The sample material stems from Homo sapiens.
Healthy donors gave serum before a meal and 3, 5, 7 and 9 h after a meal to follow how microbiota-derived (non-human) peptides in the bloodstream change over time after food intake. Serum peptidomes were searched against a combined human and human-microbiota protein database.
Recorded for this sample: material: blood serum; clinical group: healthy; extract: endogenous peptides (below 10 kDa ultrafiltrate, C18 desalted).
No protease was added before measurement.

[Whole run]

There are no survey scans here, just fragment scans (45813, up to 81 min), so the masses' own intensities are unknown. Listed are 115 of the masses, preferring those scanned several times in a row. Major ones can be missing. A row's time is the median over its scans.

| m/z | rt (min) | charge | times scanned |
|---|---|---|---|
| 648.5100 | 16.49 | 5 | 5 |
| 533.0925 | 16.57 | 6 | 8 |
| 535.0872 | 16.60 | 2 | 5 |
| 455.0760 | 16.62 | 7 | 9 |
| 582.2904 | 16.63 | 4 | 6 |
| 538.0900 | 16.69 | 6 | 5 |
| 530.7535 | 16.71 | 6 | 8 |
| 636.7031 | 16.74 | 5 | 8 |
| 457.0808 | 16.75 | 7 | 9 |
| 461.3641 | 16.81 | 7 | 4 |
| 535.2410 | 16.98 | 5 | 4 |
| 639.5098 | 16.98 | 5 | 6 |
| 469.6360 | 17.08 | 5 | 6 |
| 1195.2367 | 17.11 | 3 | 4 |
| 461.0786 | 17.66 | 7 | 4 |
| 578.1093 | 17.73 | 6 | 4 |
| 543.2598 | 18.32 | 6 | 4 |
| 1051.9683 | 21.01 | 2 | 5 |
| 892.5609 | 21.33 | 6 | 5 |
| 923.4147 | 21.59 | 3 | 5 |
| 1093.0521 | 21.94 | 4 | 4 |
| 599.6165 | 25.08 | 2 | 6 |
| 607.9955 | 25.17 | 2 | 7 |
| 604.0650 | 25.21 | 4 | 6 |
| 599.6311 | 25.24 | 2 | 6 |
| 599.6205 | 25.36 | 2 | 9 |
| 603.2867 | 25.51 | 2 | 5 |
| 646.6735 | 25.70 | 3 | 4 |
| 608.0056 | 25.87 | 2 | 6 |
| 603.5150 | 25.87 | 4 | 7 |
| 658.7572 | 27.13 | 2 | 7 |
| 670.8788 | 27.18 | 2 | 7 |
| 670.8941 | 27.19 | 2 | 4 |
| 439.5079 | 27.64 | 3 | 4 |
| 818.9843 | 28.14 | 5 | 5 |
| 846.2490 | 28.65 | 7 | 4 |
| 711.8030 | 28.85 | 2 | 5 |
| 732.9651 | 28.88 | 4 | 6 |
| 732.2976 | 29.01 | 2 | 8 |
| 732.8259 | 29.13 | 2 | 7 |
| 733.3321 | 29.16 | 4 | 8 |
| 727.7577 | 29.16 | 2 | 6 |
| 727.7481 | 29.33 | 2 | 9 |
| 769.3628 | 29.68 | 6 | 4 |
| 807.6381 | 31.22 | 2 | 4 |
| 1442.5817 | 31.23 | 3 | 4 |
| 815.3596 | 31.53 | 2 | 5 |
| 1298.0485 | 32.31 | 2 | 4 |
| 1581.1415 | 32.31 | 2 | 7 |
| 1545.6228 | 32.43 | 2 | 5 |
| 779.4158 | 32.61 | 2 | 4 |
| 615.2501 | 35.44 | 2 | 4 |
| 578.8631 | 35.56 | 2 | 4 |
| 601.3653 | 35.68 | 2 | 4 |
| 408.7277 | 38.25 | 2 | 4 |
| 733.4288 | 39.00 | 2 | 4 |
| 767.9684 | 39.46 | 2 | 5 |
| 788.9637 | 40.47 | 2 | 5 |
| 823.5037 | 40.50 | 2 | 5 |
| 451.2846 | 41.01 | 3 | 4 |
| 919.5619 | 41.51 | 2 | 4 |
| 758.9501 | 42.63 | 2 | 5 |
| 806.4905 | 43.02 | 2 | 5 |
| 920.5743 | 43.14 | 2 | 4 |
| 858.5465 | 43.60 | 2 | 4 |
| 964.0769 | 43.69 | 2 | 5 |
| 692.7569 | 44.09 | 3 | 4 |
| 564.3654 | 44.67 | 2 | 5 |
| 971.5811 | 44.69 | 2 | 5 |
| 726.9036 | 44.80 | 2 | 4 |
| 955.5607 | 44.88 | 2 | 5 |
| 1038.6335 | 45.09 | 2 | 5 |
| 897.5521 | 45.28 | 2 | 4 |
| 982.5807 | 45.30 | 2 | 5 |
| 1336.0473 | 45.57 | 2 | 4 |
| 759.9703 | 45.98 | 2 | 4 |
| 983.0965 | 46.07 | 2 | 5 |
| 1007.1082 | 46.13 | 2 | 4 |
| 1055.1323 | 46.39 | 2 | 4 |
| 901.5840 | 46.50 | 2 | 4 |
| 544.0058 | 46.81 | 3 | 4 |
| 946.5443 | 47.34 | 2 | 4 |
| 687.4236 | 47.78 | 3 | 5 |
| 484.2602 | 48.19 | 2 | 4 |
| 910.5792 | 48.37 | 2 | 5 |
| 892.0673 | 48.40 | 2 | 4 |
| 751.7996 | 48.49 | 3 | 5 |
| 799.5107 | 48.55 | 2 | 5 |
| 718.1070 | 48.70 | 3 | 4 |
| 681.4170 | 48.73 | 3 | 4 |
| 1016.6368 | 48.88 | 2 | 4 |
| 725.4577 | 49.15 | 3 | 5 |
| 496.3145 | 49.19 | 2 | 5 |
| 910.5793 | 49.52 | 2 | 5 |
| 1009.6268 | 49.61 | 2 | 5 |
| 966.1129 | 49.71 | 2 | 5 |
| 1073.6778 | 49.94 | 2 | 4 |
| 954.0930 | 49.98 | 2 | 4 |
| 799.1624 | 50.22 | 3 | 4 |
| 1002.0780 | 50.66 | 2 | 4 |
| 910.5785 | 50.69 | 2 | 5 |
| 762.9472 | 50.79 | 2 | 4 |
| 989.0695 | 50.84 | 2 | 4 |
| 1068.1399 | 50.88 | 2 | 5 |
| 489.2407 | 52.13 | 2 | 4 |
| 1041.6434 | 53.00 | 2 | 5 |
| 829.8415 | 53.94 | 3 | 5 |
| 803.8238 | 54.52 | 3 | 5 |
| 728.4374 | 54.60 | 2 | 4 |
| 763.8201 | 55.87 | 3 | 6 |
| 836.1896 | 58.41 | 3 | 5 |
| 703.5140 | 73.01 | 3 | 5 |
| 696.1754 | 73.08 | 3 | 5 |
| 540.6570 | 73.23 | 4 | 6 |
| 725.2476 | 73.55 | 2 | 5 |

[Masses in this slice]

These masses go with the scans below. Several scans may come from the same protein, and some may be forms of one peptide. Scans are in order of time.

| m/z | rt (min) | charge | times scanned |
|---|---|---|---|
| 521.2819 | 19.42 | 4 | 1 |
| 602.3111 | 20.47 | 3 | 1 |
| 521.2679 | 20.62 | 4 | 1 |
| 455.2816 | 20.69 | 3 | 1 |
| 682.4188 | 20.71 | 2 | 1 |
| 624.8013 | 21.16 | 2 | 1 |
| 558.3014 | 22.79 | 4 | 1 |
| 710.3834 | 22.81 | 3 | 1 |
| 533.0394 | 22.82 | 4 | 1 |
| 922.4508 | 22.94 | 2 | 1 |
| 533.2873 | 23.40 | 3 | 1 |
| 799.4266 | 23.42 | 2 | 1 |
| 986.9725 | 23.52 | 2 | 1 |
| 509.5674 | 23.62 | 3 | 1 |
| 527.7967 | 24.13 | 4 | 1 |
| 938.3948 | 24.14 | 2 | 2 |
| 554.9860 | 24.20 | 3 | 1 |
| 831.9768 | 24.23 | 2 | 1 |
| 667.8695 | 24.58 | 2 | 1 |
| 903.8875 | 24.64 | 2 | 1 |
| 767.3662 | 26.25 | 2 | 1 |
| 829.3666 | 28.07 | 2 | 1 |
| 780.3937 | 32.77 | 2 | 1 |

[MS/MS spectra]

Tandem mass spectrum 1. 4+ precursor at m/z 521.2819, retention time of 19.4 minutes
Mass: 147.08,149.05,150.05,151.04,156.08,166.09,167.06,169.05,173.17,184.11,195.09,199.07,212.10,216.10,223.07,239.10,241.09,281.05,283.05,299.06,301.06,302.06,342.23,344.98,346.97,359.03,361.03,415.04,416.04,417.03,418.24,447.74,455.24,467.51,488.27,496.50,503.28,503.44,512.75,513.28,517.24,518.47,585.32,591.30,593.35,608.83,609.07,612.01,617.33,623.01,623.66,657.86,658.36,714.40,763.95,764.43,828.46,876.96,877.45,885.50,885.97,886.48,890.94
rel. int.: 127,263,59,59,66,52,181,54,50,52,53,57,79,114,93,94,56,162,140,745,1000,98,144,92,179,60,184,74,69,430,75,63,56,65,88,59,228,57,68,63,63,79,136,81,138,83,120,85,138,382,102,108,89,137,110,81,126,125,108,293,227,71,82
Peak labels: b2-NH3 at 199.07; b2 at 216.10; y15++++ at 467.51; b9++ at 513.28; b10++ at 591.30; y9++ at 593.35; y15+++ at 623.01; y10++ at 657.86; y10++ M+1 at 658.36; y11++ at 714.40; y12++ at 763.95; y13++ at 828.46; y14-NH3++ at 876.96; y14-NH3++ M+1 at 877.45; y14++ at 885.50
Assignment: TNPNEVLEKRNKIREQN 99%

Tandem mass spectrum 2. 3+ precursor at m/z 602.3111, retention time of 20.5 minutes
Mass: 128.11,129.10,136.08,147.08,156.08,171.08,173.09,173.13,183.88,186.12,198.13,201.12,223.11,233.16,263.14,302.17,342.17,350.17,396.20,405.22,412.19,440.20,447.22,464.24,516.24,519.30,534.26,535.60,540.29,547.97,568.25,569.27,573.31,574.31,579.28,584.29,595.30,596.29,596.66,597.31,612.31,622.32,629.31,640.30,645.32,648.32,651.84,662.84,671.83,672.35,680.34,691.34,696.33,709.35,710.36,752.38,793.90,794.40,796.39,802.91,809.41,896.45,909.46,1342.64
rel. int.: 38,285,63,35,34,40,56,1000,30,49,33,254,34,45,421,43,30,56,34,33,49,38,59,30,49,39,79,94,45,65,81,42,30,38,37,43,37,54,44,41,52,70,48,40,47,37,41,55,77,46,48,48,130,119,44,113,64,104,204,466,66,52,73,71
Peak labels: a2 at 173.13; internal GK at 186.12; b2 at 201.12; y2 at 263.14; b3 at 302.17; y3 at 350.17; y10++ at 519.30; y15+++ at 535.60; b10-NH3++ at 540.29; y11-H2O++ at 574.31; parent-H2O+++ at 596.29; parent-NH3+++ at 596.66; b12-NH3++ at 612.31; y6 at 622.32; b6 at 640.30; y12++ at 651.84; y7-H2O at 691.34; y7 at 709.35; y7 M+1 at 710.36; y14++ at 752.38; y15-H2O++ at 793.90; y15-NH3++ at 794.40; y8 at 796.39; y15++ at 802.91; b8 at 896.45; y9 at 909.46
Assignment: SLTSNHQKISSGKSSPF 99%

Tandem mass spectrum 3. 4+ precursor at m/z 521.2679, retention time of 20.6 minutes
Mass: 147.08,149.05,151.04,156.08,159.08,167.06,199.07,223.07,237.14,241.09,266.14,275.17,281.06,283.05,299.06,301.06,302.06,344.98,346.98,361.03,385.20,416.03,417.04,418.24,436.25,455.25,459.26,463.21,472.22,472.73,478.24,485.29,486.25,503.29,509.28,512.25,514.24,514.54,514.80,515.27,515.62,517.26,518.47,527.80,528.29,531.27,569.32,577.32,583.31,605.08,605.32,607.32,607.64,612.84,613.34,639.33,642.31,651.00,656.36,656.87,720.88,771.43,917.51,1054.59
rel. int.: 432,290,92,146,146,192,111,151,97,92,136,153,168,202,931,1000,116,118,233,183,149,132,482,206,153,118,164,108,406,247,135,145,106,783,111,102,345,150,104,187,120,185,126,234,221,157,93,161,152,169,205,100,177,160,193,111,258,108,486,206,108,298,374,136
Peak labels: y1 at 147.08; y2 at 275.17; b3 at 385.20; y7++ at 459.26; b4 at 514.24; y8++ at 527.80; y9++ at 577.32; y10++ at 612.84; y10++ M+1 at 613.34; b5 at 642.31; y11++ at 656.36; y11++ M+1 at 656.87; y12++ at 720.88; y7 at 917.51; y8 at 1054.59
Assignment: NRNEQESAVHPREIFKQ 99%

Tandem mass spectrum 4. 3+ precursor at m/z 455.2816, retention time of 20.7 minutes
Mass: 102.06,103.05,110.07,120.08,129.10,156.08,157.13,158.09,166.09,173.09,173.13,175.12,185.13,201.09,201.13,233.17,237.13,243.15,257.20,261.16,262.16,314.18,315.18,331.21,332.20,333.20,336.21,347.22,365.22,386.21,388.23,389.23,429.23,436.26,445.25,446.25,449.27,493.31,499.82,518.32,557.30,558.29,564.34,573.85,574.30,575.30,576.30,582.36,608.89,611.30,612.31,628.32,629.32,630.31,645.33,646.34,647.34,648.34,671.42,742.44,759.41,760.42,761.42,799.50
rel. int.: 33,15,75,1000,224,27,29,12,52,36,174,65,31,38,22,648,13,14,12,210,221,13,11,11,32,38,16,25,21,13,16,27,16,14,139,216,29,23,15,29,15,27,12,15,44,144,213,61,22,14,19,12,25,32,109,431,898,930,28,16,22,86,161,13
Peak labels: immonium F at 120.08; y1 at 166.09; a2 at 173.13; b2 at 201.13; y2 at 237.13; b6++ at 336.21; y6++ at 347.22; y3 at 365.22; b8++ at 436.26; y8-H2O++ at 445.25; parent-H2O+++ at 449.27; y4 at 493.31; y9++ at 518.32; b10++ at 564.34; y10-NH3++ at 573.85; y10++ at 582.36; b6 at 671.42
Assignment: SLKKVDSLKKAF 99%

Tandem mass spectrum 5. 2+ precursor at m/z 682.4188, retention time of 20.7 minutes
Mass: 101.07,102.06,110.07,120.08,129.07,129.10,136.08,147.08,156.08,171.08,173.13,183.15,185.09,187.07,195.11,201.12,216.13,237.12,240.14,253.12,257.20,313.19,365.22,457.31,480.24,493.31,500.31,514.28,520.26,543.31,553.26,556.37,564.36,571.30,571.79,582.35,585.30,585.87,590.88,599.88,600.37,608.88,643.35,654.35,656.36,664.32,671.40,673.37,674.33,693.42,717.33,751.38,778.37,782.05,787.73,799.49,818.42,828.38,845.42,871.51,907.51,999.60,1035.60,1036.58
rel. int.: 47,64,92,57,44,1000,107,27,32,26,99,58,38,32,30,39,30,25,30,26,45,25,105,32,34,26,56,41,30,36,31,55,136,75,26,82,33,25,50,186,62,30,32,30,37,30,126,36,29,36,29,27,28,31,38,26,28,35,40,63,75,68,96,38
The same neutral mass as scan 4, at another charge and at about the same time. Shared peaks include scan 4's b2, b6, y2, y3, y4 and y10++.
Peak labels: immonium F at 120.08; a2 at 173.13; b2 at 201.12; y2 at 237.12; y3 at 365.22; b4 at 457.31; y4 at 493.31; b9++ at 500.31; b5 at 556.37; b10++ at 564.36; y10++ at 582.35; b11-H2O++ at 590.88; b11++ at 599.88; b6-NH3 at 654.35; b6 at 671.40; y6 at 693.42; b8 at 871.51; y8 at 907.51; b9 at 999.60; y9 at 1035.60
Assignment: SLKKVDSLKKAF 99%

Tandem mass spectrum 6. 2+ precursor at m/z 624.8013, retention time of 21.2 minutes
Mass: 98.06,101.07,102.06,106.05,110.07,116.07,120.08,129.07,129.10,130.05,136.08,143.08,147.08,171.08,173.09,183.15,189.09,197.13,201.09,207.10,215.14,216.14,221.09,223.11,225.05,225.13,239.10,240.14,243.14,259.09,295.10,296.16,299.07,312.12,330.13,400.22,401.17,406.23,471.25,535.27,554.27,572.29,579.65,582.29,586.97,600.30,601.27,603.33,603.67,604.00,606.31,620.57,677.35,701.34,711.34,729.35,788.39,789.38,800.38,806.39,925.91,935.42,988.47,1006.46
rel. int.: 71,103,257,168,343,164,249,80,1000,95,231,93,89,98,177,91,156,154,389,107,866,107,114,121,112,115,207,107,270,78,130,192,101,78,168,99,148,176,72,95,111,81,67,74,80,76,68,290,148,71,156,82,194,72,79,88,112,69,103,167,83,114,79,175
Peak labels: a1 at 102.06; y1 at 106.05; y2-H2O at 189.09; y2 at 207.10; a2 at 215.14; a2 M+1 at 216.14; b2-H2O at 225.13; b2 at 243.14; b3-H2O at 296.16; internal AEE-H2O at 312.12; internal AEE at 330.13; internal AAEK at 400.22; internal AEEA at 401.17; y4 at 406.23; y5 at 535.27; b11++ at 572.29; y6 at 606.31; y7 at 677.35; y8-H2O at 788.39; y8-NH3 at 789.38; y8 at 806.39; y9 at 935.42; y10-H2O at 988.47; y10 at 1006.46
Assignment: EIAEEAAEKATS 99%

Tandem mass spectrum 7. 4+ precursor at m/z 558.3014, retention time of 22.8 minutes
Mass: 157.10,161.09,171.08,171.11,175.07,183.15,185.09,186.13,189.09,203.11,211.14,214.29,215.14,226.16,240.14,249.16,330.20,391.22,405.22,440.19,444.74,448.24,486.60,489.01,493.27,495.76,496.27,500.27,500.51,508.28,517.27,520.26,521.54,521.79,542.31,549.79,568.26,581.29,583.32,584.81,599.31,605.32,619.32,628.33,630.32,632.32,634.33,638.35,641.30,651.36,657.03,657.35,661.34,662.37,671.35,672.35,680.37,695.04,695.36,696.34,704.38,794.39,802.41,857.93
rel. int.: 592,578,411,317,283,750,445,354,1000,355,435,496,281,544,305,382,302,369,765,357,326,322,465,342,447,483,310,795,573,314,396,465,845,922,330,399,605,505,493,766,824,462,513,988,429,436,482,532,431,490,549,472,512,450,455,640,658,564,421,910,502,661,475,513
Peak labels: a2 at 161.09; b2-H2O at 171.08; b2 at 189.09; y2-H2O at 215.14; y3 at 330.20; b7++ at 405.22; b4 at 440.19; b13+++ at 448.24; b5 at 568.26; b11++ at 584.81; b17+++ at 605.32; b12-H2O++ at 619.32; b12++ at 628.33; b18+++ at 634.33; b6 at 696.34; b20+++ at 704.38; b16++ at 857.93
Assignment: TSNHQKISSGKSSPFKVSPLT 99%

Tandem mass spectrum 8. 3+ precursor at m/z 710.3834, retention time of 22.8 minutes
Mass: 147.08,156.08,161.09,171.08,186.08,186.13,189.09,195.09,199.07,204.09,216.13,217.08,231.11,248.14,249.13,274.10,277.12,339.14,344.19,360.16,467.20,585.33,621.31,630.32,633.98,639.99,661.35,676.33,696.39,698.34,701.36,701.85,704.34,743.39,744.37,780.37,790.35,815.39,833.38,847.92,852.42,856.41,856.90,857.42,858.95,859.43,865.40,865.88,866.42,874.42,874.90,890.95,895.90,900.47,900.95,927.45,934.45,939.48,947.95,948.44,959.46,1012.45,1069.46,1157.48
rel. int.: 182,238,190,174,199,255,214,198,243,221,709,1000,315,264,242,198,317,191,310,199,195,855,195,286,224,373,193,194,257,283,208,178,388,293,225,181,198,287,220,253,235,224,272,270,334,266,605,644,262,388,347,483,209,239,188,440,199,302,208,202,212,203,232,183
Peak labels: b3 at 339.14; b4 at 467.20; b12++ at 621.31; b13-NH3++ at 661.35; b14++ at 743.39; b16-H2O++ at 847.92; b8-NH3 at 865.40; b8-NH3 M+1 at 866.42; b17++ at 900.47; b9 at 939.48
Assignment: SNHQKISSGKSSPFKVSPLT 90%

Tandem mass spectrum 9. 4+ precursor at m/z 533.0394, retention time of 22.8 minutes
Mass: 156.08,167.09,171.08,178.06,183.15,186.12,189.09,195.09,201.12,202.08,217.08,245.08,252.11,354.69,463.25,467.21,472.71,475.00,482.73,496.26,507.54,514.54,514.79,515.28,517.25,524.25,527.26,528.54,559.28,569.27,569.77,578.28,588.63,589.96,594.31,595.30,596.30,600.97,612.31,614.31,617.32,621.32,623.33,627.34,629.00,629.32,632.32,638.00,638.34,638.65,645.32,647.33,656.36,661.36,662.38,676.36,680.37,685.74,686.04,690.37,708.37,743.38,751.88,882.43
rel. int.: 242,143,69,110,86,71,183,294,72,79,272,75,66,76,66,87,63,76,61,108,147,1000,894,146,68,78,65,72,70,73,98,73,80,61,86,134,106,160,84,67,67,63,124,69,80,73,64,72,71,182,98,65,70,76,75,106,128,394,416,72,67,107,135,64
Same neutral mass as scan 8, in a different charge state and at about the same time. The peaks in common include scan 8's b4, b12++ and b14++.
Peak labels: b2 at 202.08; b6++ at 354.69; b4 at 467.21; parent-H2O++++ at 528.54; b11-NH3++ at 569.27; b11-NH3++ M+1 at 569.77; b5-NH3 at 578.28; b5 at 595.30; b5 M+1 at 596.30; b12-H2O++ at 612.31; b12++ at 621.32; b6-H2O at 690.37; b6 at 708.37; b14++ at 743.38; b8 at 882.43
Assignment: SNHQKISSGKSSPFKVSPLT 90%

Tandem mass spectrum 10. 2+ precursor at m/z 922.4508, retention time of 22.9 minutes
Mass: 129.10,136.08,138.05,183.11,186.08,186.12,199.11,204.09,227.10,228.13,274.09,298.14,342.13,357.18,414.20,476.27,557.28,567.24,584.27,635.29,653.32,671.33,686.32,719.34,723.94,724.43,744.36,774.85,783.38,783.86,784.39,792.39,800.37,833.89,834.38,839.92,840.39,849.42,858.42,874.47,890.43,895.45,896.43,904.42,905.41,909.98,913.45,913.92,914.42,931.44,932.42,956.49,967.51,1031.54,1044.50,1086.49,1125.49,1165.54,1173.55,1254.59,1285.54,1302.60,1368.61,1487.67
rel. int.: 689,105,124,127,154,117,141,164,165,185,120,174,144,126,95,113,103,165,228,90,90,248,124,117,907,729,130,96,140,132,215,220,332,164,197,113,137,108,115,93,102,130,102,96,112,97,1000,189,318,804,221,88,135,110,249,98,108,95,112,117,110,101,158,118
Peak labels: internal GK at 186.12; b3 at 228.13; internal PDE at 342.13; b4 at 357.18; b5 at 414.20; y4 at 476.27; internal PDENK at 584.27; b7-H2O at 653.32; b7 at 671.33; y6 at 719.34; y13++ at 744.36; b8-NH3 at 783.38; b15-NH3++ at 783.86; b15++ at 792.39; b8 at 800.37; y7 at 834.38; b16-H2O++ at 839.92; b16-NH3++ at 840.39; y15-H2O++ at 849.42; y15++ at 858.42; b9-H2O at 895.45; b9-NH3 at 896.43; b9 at 913.45; parent-NH3++ at 913.92; y8-NH3 at 914.42; y8 at 931.44; y9 at 1044.50; y10 at 1173.55; b12 at 1254.59; y11-NH3 at 1285.54; y11 at 1302.60; b13 at 1368.61; y13 at 1487.67
Assignment: GAVEGKEELPDENKSLE 99%

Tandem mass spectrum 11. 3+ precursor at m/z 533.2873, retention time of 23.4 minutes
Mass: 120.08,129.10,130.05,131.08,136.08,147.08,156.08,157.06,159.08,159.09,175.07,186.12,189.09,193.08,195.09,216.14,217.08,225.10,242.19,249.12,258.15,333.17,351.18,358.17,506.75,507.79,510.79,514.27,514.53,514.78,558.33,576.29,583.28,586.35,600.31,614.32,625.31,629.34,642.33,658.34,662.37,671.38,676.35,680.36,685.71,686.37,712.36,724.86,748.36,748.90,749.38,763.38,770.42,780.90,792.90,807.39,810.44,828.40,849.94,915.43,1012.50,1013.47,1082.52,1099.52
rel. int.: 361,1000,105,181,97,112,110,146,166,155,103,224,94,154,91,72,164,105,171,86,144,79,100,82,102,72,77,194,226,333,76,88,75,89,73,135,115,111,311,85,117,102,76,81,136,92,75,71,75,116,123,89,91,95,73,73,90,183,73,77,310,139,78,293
Peak labels: y1-NH3 at 130.05; a2 at 131.08; y1 at 147.08; b2 at 159.08; immonium W at 159.09; y4-NH3++ at 249.12; b3 at 258.15; y3 at 358.17; y8++ at 506.75; y4 at 514.27; b6 at 586.35; y10++ at 614.32; y5-NH3 at 625.31; y5 at 642.33; y13++ at 748.90; b8 at 770.42; y6 at 828.40; y7 at 915.43; y8 at 1012.50; y9-NH3 at 1082.52; y9 at 1099.52
Assignment: TGVIKSPSWQRPNQ 99%

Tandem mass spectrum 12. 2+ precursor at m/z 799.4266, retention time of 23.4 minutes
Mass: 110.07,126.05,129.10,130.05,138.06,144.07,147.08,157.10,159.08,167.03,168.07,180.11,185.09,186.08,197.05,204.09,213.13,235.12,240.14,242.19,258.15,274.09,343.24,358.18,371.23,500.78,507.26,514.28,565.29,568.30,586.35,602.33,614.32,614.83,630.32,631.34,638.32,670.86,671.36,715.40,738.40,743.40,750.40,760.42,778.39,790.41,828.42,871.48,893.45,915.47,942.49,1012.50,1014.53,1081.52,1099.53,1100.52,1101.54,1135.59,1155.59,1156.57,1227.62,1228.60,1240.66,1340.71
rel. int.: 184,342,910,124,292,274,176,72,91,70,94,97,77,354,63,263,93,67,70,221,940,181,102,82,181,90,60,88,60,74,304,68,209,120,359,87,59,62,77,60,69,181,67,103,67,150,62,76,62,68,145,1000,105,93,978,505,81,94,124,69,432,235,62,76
Same neutral mass as scan 11, at another charge and at about the same time. Recurring here: scan 11's b6, y1, y3, y4, y6, y8, y9 and y10++.
Peak labels: internal GV-CO at 129.10; y1-NH3 at 130.05; y1 at 147.08; internal GV at 157.10; b2 at 159.08; internal SP at 185.09; b3-H2O at 240.14; internal IK at 242.19; b3 at 258.15; a4 at 343.24; y3 at 358.18; b4 at 371.23; y4 at 514.28; internal WQRP at 568.30; b6 at 586.35; y10++ at 614.32; y10++ M+1 at 614.83; y11++ at 670.86; y11++ M+1 at 671.36; parent-H2O++ at 790.41; y6 at 828.42; y8 at 1012.50; y9-H2O at 1081.52; y9 at 1099.53; y9 M+1 at 1100.52; y9 M+2 at 1101.54; y10 at 1227.62; y10 M+1 at 1228.60; b11 at 1240.66; y11 at 1340.71
Assignment: TGVIKSPSWQRPNQ 99%

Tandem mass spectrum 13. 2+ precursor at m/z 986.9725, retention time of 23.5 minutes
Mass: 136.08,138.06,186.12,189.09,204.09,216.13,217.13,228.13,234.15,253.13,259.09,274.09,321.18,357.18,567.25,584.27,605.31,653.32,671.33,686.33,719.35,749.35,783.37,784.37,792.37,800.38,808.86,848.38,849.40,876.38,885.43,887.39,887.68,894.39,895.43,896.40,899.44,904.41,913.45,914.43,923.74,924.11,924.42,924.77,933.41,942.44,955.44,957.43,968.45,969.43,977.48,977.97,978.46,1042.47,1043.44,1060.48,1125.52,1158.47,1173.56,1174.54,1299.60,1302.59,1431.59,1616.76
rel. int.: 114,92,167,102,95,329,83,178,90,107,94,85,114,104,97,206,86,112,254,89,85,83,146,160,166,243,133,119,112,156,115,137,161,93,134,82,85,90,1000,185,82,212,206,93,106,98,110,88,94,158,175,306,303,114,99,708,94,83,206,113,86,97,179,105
Compared with scan 10, the neutral mass is about 129.04 Da heavier. The peaks in common include scan 10's b3, b4, b7, b8, b9 and b15++. Shifted by that mass: that scan's y4 to 605.31 (y5 here), y6 to 848.38 (y7 here), y8 to 1060.48 (y9 here), y9 to 1173.56 (y10 here), y10 to 1302.59 (y11 here).
Peak labels: internal GK at 186.12; internal KS at 216.13; internal KS M+1 at 217.13; b3 at 228.13; y2-H2O at 259.09; b4 at 357.18; y5 at 605.31; b7-H2O at 653.32; b7 at 671.33; y6 at 719.35; b8-NH3 at 783.37; b15++ at 792.37; b8 at 800.38; y14++ at 808.86; y7 at 848.38; y7 M+1 at 849.40; b9-H2O at 895.43; b9-NH3 at 896.40; b17-H2O++ at 904.41; b9 at 913.45; y16-NH3++ at 914.43; parent-H2O++ at 977.97; parent-NH3++ at 978.46; y9-H2O at 1042.47; y9-NH3 at 1043.44; y9 at 1060.48; b11 at 1125.52; y10 at 1173.56; y11 at 1302.59; y12 at 1431.59; y14 at 1616.76
Assignment: GAVEGKEELPDENKSLEE 99%

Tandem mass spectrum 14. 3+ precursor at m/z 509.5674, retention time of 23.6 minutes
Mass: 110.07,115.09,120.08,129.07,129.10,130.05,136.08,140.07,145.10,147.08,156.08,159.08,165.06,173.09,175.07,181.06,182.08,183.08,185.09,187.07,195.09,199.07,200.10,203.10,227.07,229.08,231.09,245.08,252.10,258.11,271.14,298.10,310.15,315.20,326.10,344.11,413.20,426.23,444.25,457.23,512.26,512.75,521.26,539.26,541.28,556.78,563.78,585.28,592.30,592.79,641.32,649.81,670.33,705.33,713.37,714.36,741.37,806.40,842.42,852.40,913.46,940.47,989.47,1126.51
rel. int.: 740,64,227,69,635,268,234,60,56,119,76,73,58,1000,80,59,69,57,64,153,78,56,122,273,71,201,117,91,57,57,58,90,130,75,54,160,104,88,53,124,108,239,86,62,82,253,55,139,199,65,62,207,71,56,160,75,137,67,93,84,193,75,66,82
Peak labels: immonium H at 110.07; immonium F at 120.08; internal DA-CO at 159.08; y2 at 173.09; internal DA at 187.07; internal AQ at 200.10; internal ED-H2O at 227.07; b2 at 229.08; internal ED at 245.08; internal DAA at 258.11; internal AAQ at 271.14; y3 at 310.15; b3-H2O at 326.10; b3 at 344.11; y7-NH3++ at 413.20; y8++ at 457.23; y9-H2O++ at 512.26; y9-NH3++ at 512.75; y9++ at 521.26; internal KFQH at 541.28; y10++ at 556.78; y5 at 585.28; y11++ at 592.30; y12-NH3++ at 641.32; y12++ at 649.81; y13-H2O++ at 705.33; y6 at 713.37; y7 at 842.42; y8 at 913.46
Assignment: [Acetyl]-GEDAAQAEKFQHPG 99%

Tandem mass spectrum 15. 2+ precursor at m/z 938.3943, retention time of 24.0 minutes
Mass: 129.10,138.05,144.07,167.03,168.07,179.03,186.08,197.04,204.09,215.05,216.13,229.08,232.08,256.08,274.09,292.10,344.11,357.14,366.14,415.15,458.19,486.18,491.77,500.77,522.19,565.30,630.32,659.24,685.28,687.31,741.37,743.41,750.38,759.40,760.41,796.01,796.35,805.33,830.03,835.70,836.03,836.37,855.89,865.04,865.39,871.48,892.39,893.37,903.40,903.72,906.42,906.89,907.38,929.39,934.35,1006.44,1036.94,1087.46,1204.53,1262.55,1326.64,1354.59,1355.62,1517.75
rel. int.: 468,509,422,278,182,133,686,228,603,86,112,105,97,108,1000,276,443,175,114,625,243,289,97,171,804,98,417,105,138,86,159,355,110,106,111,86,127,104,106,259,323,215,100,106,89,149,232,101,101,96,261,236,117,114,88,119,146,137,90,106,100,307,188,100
Against scan 14, this peptide measures about 349.09 Da heavier. The peaks in common include that scan's b2 and b3. Shifted by that mass: that scan's y2 to 522.19 (y5 here), y3 to 659.24 (y6 here), y8 to 1262.55 (y11 here).
Peak labels: b2 at 229.08; b3 at 344.11; b4 at 415.15; a5 at 458.19; b5 at 486.18; y5 at 522.19; y6 at 659.24; b7 at 685.28; parent-H2O++ at 929.39; y11 at 1262.55; b12 at 1354.59
Assignment: [Acetyl]-GEDAAQAEKFQHP[Oxidation]GSDM 80%; alternatively [Acetyl]-GEDAAQAEKFQHPGSDM[Oxidation] 15%
Positional isomers that this scan does not fully resolve.

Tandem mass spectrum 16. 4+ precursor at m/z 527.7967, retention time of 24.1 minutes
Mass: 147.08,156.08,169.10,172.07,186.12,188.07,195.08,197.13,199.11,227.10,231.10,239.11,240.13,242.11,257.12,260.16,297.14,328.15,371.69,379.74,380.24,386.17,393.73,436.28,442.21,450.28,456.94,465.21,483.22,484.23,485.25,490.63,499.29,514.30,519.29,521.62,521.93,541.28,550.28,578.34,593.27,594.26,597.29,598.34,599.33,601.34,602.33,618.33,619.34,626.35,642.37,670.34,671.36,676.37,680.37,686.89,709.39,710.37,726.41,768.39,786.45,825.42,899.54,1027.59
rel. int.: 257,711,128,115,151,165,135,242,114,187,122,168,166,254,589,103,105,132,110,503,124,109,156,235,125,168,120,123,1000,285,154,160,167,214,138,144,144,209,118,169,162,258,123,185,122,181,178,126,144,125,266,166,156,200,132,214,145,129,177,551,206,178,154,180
Peak labels: y1 at 156.08; b2-NH3 at 169.10; b2 at 186.12; internal PE-CO at 199.11; internal PE at 227.10; internal ET at 231.10; y2-H2O at 239.11; y4++ at 242.11; y2 at 257.12; y5-H2O++ at 297.14; internal PET at 328.15; y3 at 386.17; b7++ at 393.73; b8++ at 450.28; y4-H2O at 465.21; y4 at 483.22; y4 M+1 at 484.23; b9++ at 514.30; y9++ at 541.28; b10++ at 578.34; y5-H2O at 593.27; y5-NH3 at 594.26; b11++ at 642.37; y12-H2O++ at 726.41; b7 at 786.45; y7 at 825.42; b8 at 899.54; b9 at 1027.59
Assignment: GKLRSPFLQKQLTQPETH 99%

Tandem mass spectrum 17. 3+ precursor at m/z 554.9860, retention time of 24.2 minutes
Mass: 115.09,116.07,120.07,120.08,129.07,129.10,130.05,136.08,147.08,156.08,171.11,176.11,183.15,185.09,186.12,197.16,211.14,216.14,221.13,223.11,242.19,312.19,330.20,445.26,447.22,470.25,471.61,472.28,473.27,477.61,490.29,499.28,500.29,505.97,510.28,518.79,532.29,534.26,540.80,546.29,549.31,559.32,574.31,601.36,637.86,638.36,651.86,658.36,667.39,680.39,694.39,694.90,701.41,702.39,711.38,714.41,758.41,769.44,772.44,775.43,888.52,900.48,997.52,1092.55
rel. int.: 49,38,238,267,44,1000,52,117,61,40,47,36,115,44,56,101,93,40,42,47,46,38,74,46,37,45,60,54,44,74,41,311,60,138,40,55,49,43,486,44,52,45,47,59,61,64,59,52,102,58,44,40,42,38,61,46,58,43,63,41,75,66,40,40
Peak labels: y1 at 120.07; immonium F at 120.08; b2 at 242.19; b3-NH3 at 312.19; y3 at 330.20; b5 at 473.27; b10++ at 510.28; parent-NH3+++ at 549.31; internal PFKVS at 559.32; b11++ at 574.31; b6 at 601.36; b13-H2O++ at 658.36; b13++ at 667.39; y14-H2O++ at 702.39; y14++ at 711.38; b8-NH3 at 758.41; b15++ at 772.44; b8 at 775.43; y8 at 888.52
Assignment: KISSGKSSPFKVSPLT 99%

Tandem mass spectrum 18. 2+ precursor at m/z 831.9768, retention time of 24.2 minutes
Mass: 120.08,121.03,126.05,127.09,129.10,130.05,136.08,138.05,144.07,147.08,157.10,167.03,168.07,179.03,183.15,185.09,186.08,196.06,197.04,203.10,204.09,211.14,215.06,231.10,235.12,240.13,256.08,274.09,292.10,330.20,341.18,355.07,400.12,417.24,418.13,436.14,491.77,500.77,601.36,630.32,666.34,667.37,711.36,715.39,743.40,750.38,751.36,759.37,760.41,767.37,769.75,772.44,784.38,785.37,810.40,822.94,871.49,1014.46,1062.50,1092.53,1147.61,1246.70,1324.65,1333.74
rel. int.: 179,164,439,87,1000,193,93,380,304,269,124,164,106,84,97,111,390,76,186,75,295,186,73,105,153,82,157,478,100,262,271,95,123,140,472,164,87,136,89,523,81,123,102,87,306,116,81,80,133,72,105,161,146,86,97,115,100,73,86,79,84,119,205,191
Same neutral mass as scan 17, at another charge and at about the same time. The peaks in common include that scan's b6, b13++, b15++, y3 and y14++.
Peak labels: immonium F at 120.08; y3 at 330.20; y4 at 417.24; b6 at 601.36; b13++ at 667.37; y14++ at 711.36; b15++ at 772.44; parent-H2O++ at 822.94; y8-NH3 at 871.49; b11 at 1147.61; b12 at 1246.70; b13 at 1333.74
Assignment: KISSGKSSPFKVSPLT 90%

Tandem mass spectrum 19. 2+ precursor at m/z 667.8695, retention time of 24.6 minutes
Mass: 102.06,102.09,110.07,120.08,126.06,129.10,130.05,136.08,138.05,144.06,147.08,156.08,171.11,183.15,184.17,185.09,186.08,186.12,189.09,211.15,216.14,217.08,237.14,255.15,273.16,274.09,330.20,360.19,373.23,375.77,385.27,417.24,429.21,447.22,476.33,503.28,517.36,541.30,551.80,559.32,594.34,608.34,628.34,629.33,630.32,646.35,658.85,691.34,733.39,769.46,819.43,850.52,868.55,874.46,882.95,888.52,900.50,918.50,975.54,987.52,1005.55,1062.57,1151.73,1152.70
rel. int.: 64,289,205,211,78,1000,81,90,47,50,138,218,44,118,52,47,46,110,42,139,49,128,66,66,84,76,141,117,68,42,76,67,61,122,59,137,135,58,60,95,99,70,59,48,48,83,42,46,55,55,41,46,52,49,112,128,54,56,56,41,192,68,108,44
Relative to scan 17, the neutral mass is about 328.21 Da lighter. Recurring here: that scan's y3 and y8. Moved by the same mass, divided by the ion's charge: scan 17's b8 to 447.22 (b5 here), b15++ to 608.34 (b12++ here).
Peak labels: y1-H2O at 102.06; immonium F at 120.08; b3-H2O at 255.15; b3 at 273.16; y3 at 330.20; b4 at 360.19; internal PFK at 373.23; y4 at 417.24; b5-H2O at 429.21; b5 at 447.22; b11++ at 551.80; internal PFKVS at 559.32; b12++ at 608.34; b7 at 691.34; b8 at 819.43; y8 at 888.52; b9-H2O at 900.50; b9 at 918.50; y9 at 975.54; b10-H2O at 987.52; b10 at 1005.55; y10 at 1062.57
Assignment: SGKSSPFKVSPLT 99%

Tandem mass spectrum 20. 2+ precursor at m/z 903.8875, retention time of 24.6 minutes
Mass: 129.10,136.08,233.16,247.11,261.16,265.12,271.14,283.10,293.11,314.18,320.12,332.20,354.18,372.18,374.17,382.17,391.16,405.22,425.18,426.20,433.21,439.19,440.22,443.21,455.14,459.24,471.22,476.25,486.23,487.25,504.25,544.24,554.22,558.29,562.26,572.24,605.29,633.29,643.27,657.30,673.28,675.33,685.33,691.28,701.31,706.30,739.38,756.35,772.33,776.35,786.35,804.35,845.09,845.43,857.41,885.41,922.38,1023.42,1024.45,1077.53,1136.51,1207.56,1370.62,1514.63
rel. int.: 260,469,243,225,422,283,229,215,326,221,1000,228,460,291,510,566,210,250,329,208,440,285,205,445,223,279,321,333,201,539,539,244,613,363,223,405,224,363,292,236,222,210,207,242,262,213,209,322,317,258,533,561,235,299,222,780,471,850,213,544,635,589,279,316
Peak labels: immonium Y at 136.08; a2 at 265.12; b2 at 293.11; internal EAER at 486.23; y6 at 706.30; a8 at 857.41; b8 at 885.41; y8 at 922.38; y9 at 1023.42; y10 at 1136.51; y11 at 1207.56; y12 at 1370.62
Assignment: YEGSYALTSEEAERSD 90%

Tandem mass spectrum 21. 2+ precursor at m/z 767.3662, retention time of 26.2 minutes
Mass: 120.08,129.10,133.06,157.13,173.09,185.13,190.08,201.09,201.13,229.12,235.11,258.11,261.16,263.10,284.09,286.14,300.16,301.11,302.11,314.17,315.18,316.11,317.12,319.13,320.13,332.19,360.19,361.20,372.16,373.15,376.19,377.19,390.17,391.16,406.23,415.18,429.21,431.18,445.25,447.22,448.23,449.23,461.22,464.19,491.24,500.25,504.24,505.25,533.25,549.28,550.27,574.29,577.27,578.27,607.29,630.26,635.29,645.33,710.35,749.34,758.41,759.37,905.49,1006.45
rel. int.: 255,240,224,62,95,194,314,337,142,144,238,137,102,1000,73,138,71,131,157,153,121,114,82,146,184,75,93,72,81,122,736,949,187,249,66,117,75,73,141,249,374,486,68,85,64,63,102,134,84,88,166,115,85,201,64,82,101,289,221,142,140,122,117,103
Peak labels: a2 at 201.13; b2 at 229.12; b3 at 286.14; y4 at 406.23; b4 at 415.18; b7-H2O at 710.35; y10 at 1006.45
Assignment: VEGEIAEEAAEKATS 90%

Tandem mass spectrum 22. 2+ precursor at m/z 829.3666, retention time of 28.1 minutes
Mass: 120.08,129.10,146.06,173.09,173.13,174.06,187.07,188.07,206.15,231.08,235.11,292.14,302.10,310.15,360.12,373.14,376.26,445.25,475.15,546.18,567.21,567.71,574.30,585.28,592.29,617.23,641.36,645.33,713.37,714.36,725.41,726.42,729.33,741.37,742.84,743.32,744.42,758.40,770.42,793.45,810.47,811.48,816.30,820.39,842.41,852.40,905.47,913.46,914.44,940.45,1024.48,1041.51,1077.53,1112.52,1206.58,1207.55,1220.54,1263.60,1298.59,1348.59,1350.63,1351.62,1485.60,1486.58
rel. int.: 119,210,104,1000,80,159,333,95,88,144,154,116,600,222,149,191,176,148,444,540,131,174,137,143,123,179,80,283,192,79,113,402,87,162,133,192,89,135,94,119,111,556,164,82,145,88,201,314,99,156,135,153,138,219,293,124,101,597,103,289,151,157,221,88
Compared with scan 14, the neutral mass is about 131.04 Da heavier. Shared peaks include scan 14's y2, y3, y5, y6, y7, y8 and y11++. Moved by the same mass: that scan's b2 to 360.12 (b3 here), b3 to 475.15 (b4 here).
Peak labels: immonium F at 120.08; a1 at 146.06; y2 at 173.09; b1 at 174.06; internal GE at 187.07; internal GE M+1 at 188.07; b2 at 231.08; y3-H2O at 292.14; internal GED at 302.10; y3 at 310.15; b3 at 360.12; internal GEDA at 373.14; b4 at 475.15; b5 at 546.18; y5 at 585.28; y11++ at 592.29; b6 at 617.23; y6 at 713.37; y14++ at 742.84; b13++ at 743.32; b8 at 816.30; parent-H2O++ at 820.39; y7 at 842.41; y8 at 913.46; y9-NH3 at 1024.48; y9 at 1041.51; y10 at 1112.52; b11 at 1220.54; y12 at 1298.59; b12 at 1348.59; b13 at 1485.60; b13 M+1 at 1486.58
Assignment: [Acetyl]-MGEDAAQAEKFQHPG 99%

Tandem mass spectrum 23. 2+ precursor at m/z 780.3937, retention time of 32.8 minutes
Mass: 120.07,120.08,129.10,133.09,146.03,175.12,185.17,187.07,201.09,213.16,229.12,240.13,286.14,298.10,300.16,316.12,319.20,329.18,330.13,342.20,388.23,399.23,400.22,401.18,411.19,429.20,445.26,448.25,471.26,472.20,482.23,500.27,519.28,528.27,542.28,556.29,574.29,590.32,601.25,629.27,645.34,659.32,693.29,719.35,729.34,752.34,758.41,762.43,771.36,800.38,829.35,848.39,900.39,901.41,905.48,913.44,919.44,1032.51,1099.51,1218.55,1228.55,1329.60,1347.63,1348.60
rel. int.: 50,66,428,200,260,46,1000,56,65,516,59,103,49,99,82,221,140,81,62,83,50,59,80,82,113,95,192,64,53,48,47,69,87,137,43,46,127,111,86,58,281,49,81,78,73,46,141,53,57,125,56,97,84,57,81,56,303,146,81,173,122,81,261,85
Peak labels: y1 at 120.07; a2 at 185.17; internal EG at 187.07; internal AE at 201.09; b2 at 213.16; internal VE at 229.12; internal VEG at 286.14; internal EGE-H2O at 298.10; internal GEI at 300.16; internal EGE at 316.12; y3 at 319.20; internal AEK at 329.18; internal AEE at 330.13; b3 at 342.20; b4 at 399.23; internal AAEK at 400.22; internal EGEI at 429.20; y4 at 448.25; a5 at 500.27; y5 at 519.28; b5 at 528.27; y6 at 590.32; y7 at 719.35; y8 at 848.39; y9-H2O at 901.41; y9 at 919.44; y10 at 1032.51; y12 at 1218.55; y13-H2O at 1329.60; y13 at 1347.63
Assignment: LVEGEIAEEAAEKAT 99%

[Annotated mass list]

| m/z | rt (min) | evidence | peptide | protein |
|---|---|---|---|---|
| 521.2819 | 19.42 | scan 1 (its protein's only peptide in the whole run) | TNPNEVLEKRNKIREQN | ADD3 (rests on one peptide) |
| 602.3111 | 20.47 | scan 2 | SLTSNHQKISSGKSSPF | CAVIN2 |
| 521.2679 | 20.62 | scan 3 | NRNEQESAVHPREIFKQ | DBNL |
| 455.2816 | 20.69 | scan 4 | SLKKVDSLKKAF | CAVIN2 |
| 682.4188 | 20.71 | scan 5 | SLKKVDSLKKAF | CAVIN2 |
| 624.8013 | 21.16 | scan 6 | EIAEEAAEKATS | CAVIN2 |
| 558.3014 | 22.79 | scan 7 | TSNHQKISSGKSSPFKVSPLT | CAVIN2 |
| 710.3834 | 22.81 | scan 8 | SNHQKISSGKSSPFKVSPLT | CAVIN2 |
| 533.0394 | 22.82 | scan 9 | SNHQKISSGKSSPFKVSPLT | CAVIN2 |
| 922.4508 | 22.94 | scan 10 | GAVEGKEELPDENKSLE | CAVIN2 |
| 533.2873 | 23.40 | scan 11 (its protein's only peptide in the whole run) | TGVIKSPSWQRPNQ | PDLIM5 (rests on one peptide) |
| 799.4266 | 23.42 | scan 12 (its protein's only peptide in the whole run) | TGVIKSPSWQRPNQ | PDLIM5 (rests on one peptide) |
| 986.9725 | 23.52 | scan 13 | GAVEGKEELPDENKSLEE | CAVIN2 |
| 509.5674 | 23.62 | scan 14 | [Acetyl]-GEDAAQAEKFQHPG | CAVIN2 |
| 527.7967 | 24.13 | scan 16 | GKLRSPFLQKQLTQPETH | DBNL |
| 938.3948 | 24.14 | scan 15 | [Acetyl]-GEDAAQAEKFQHP[Oxidation]GSDM (site uncertain) | CAVIN2 |
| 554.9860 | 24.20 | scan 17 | KISSGKSSPFKVSPLT | CAVIN2 |
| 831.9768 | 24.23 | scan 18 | KISSGKSSPFKVSPLT | CAVIN2 |
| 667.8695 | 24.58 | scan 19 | SGKSSPFKVSPLT | CAVIN2 |
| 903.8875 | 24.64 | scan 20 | YEGSYALTSEEAERSD | CAVIN2 |
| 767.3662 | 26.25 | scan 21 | VEGEIAEEAAEKATS | CAVIN2 |
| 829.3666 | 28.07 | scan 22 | [Acetyl]-MGEDAAQAEKFQHPG | CAVIN2 |
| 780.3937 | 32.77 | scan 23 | LVEGEIAEEAAEKAT | CAVIN2 |

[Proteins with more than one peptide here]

- Scans 2, 4, 5, 6, 7, 8, 9, 10, 13, 14, 15, 17, 18, 19, 20, 21, 22 and 23: 15 peptides of Caveolae-associated protein 2 (CAVIN2, O95810). These scans cover residues 1-18, 178-195, 235-246, 274-296, 346-361 and 395-410 of its 425 residues.
- Scans 3 and 16: 2 peptides of Drebrin-like protein (DBNL, Q9UJU6). These scans cover residues 247-263 and 279-296 of its 430 residues.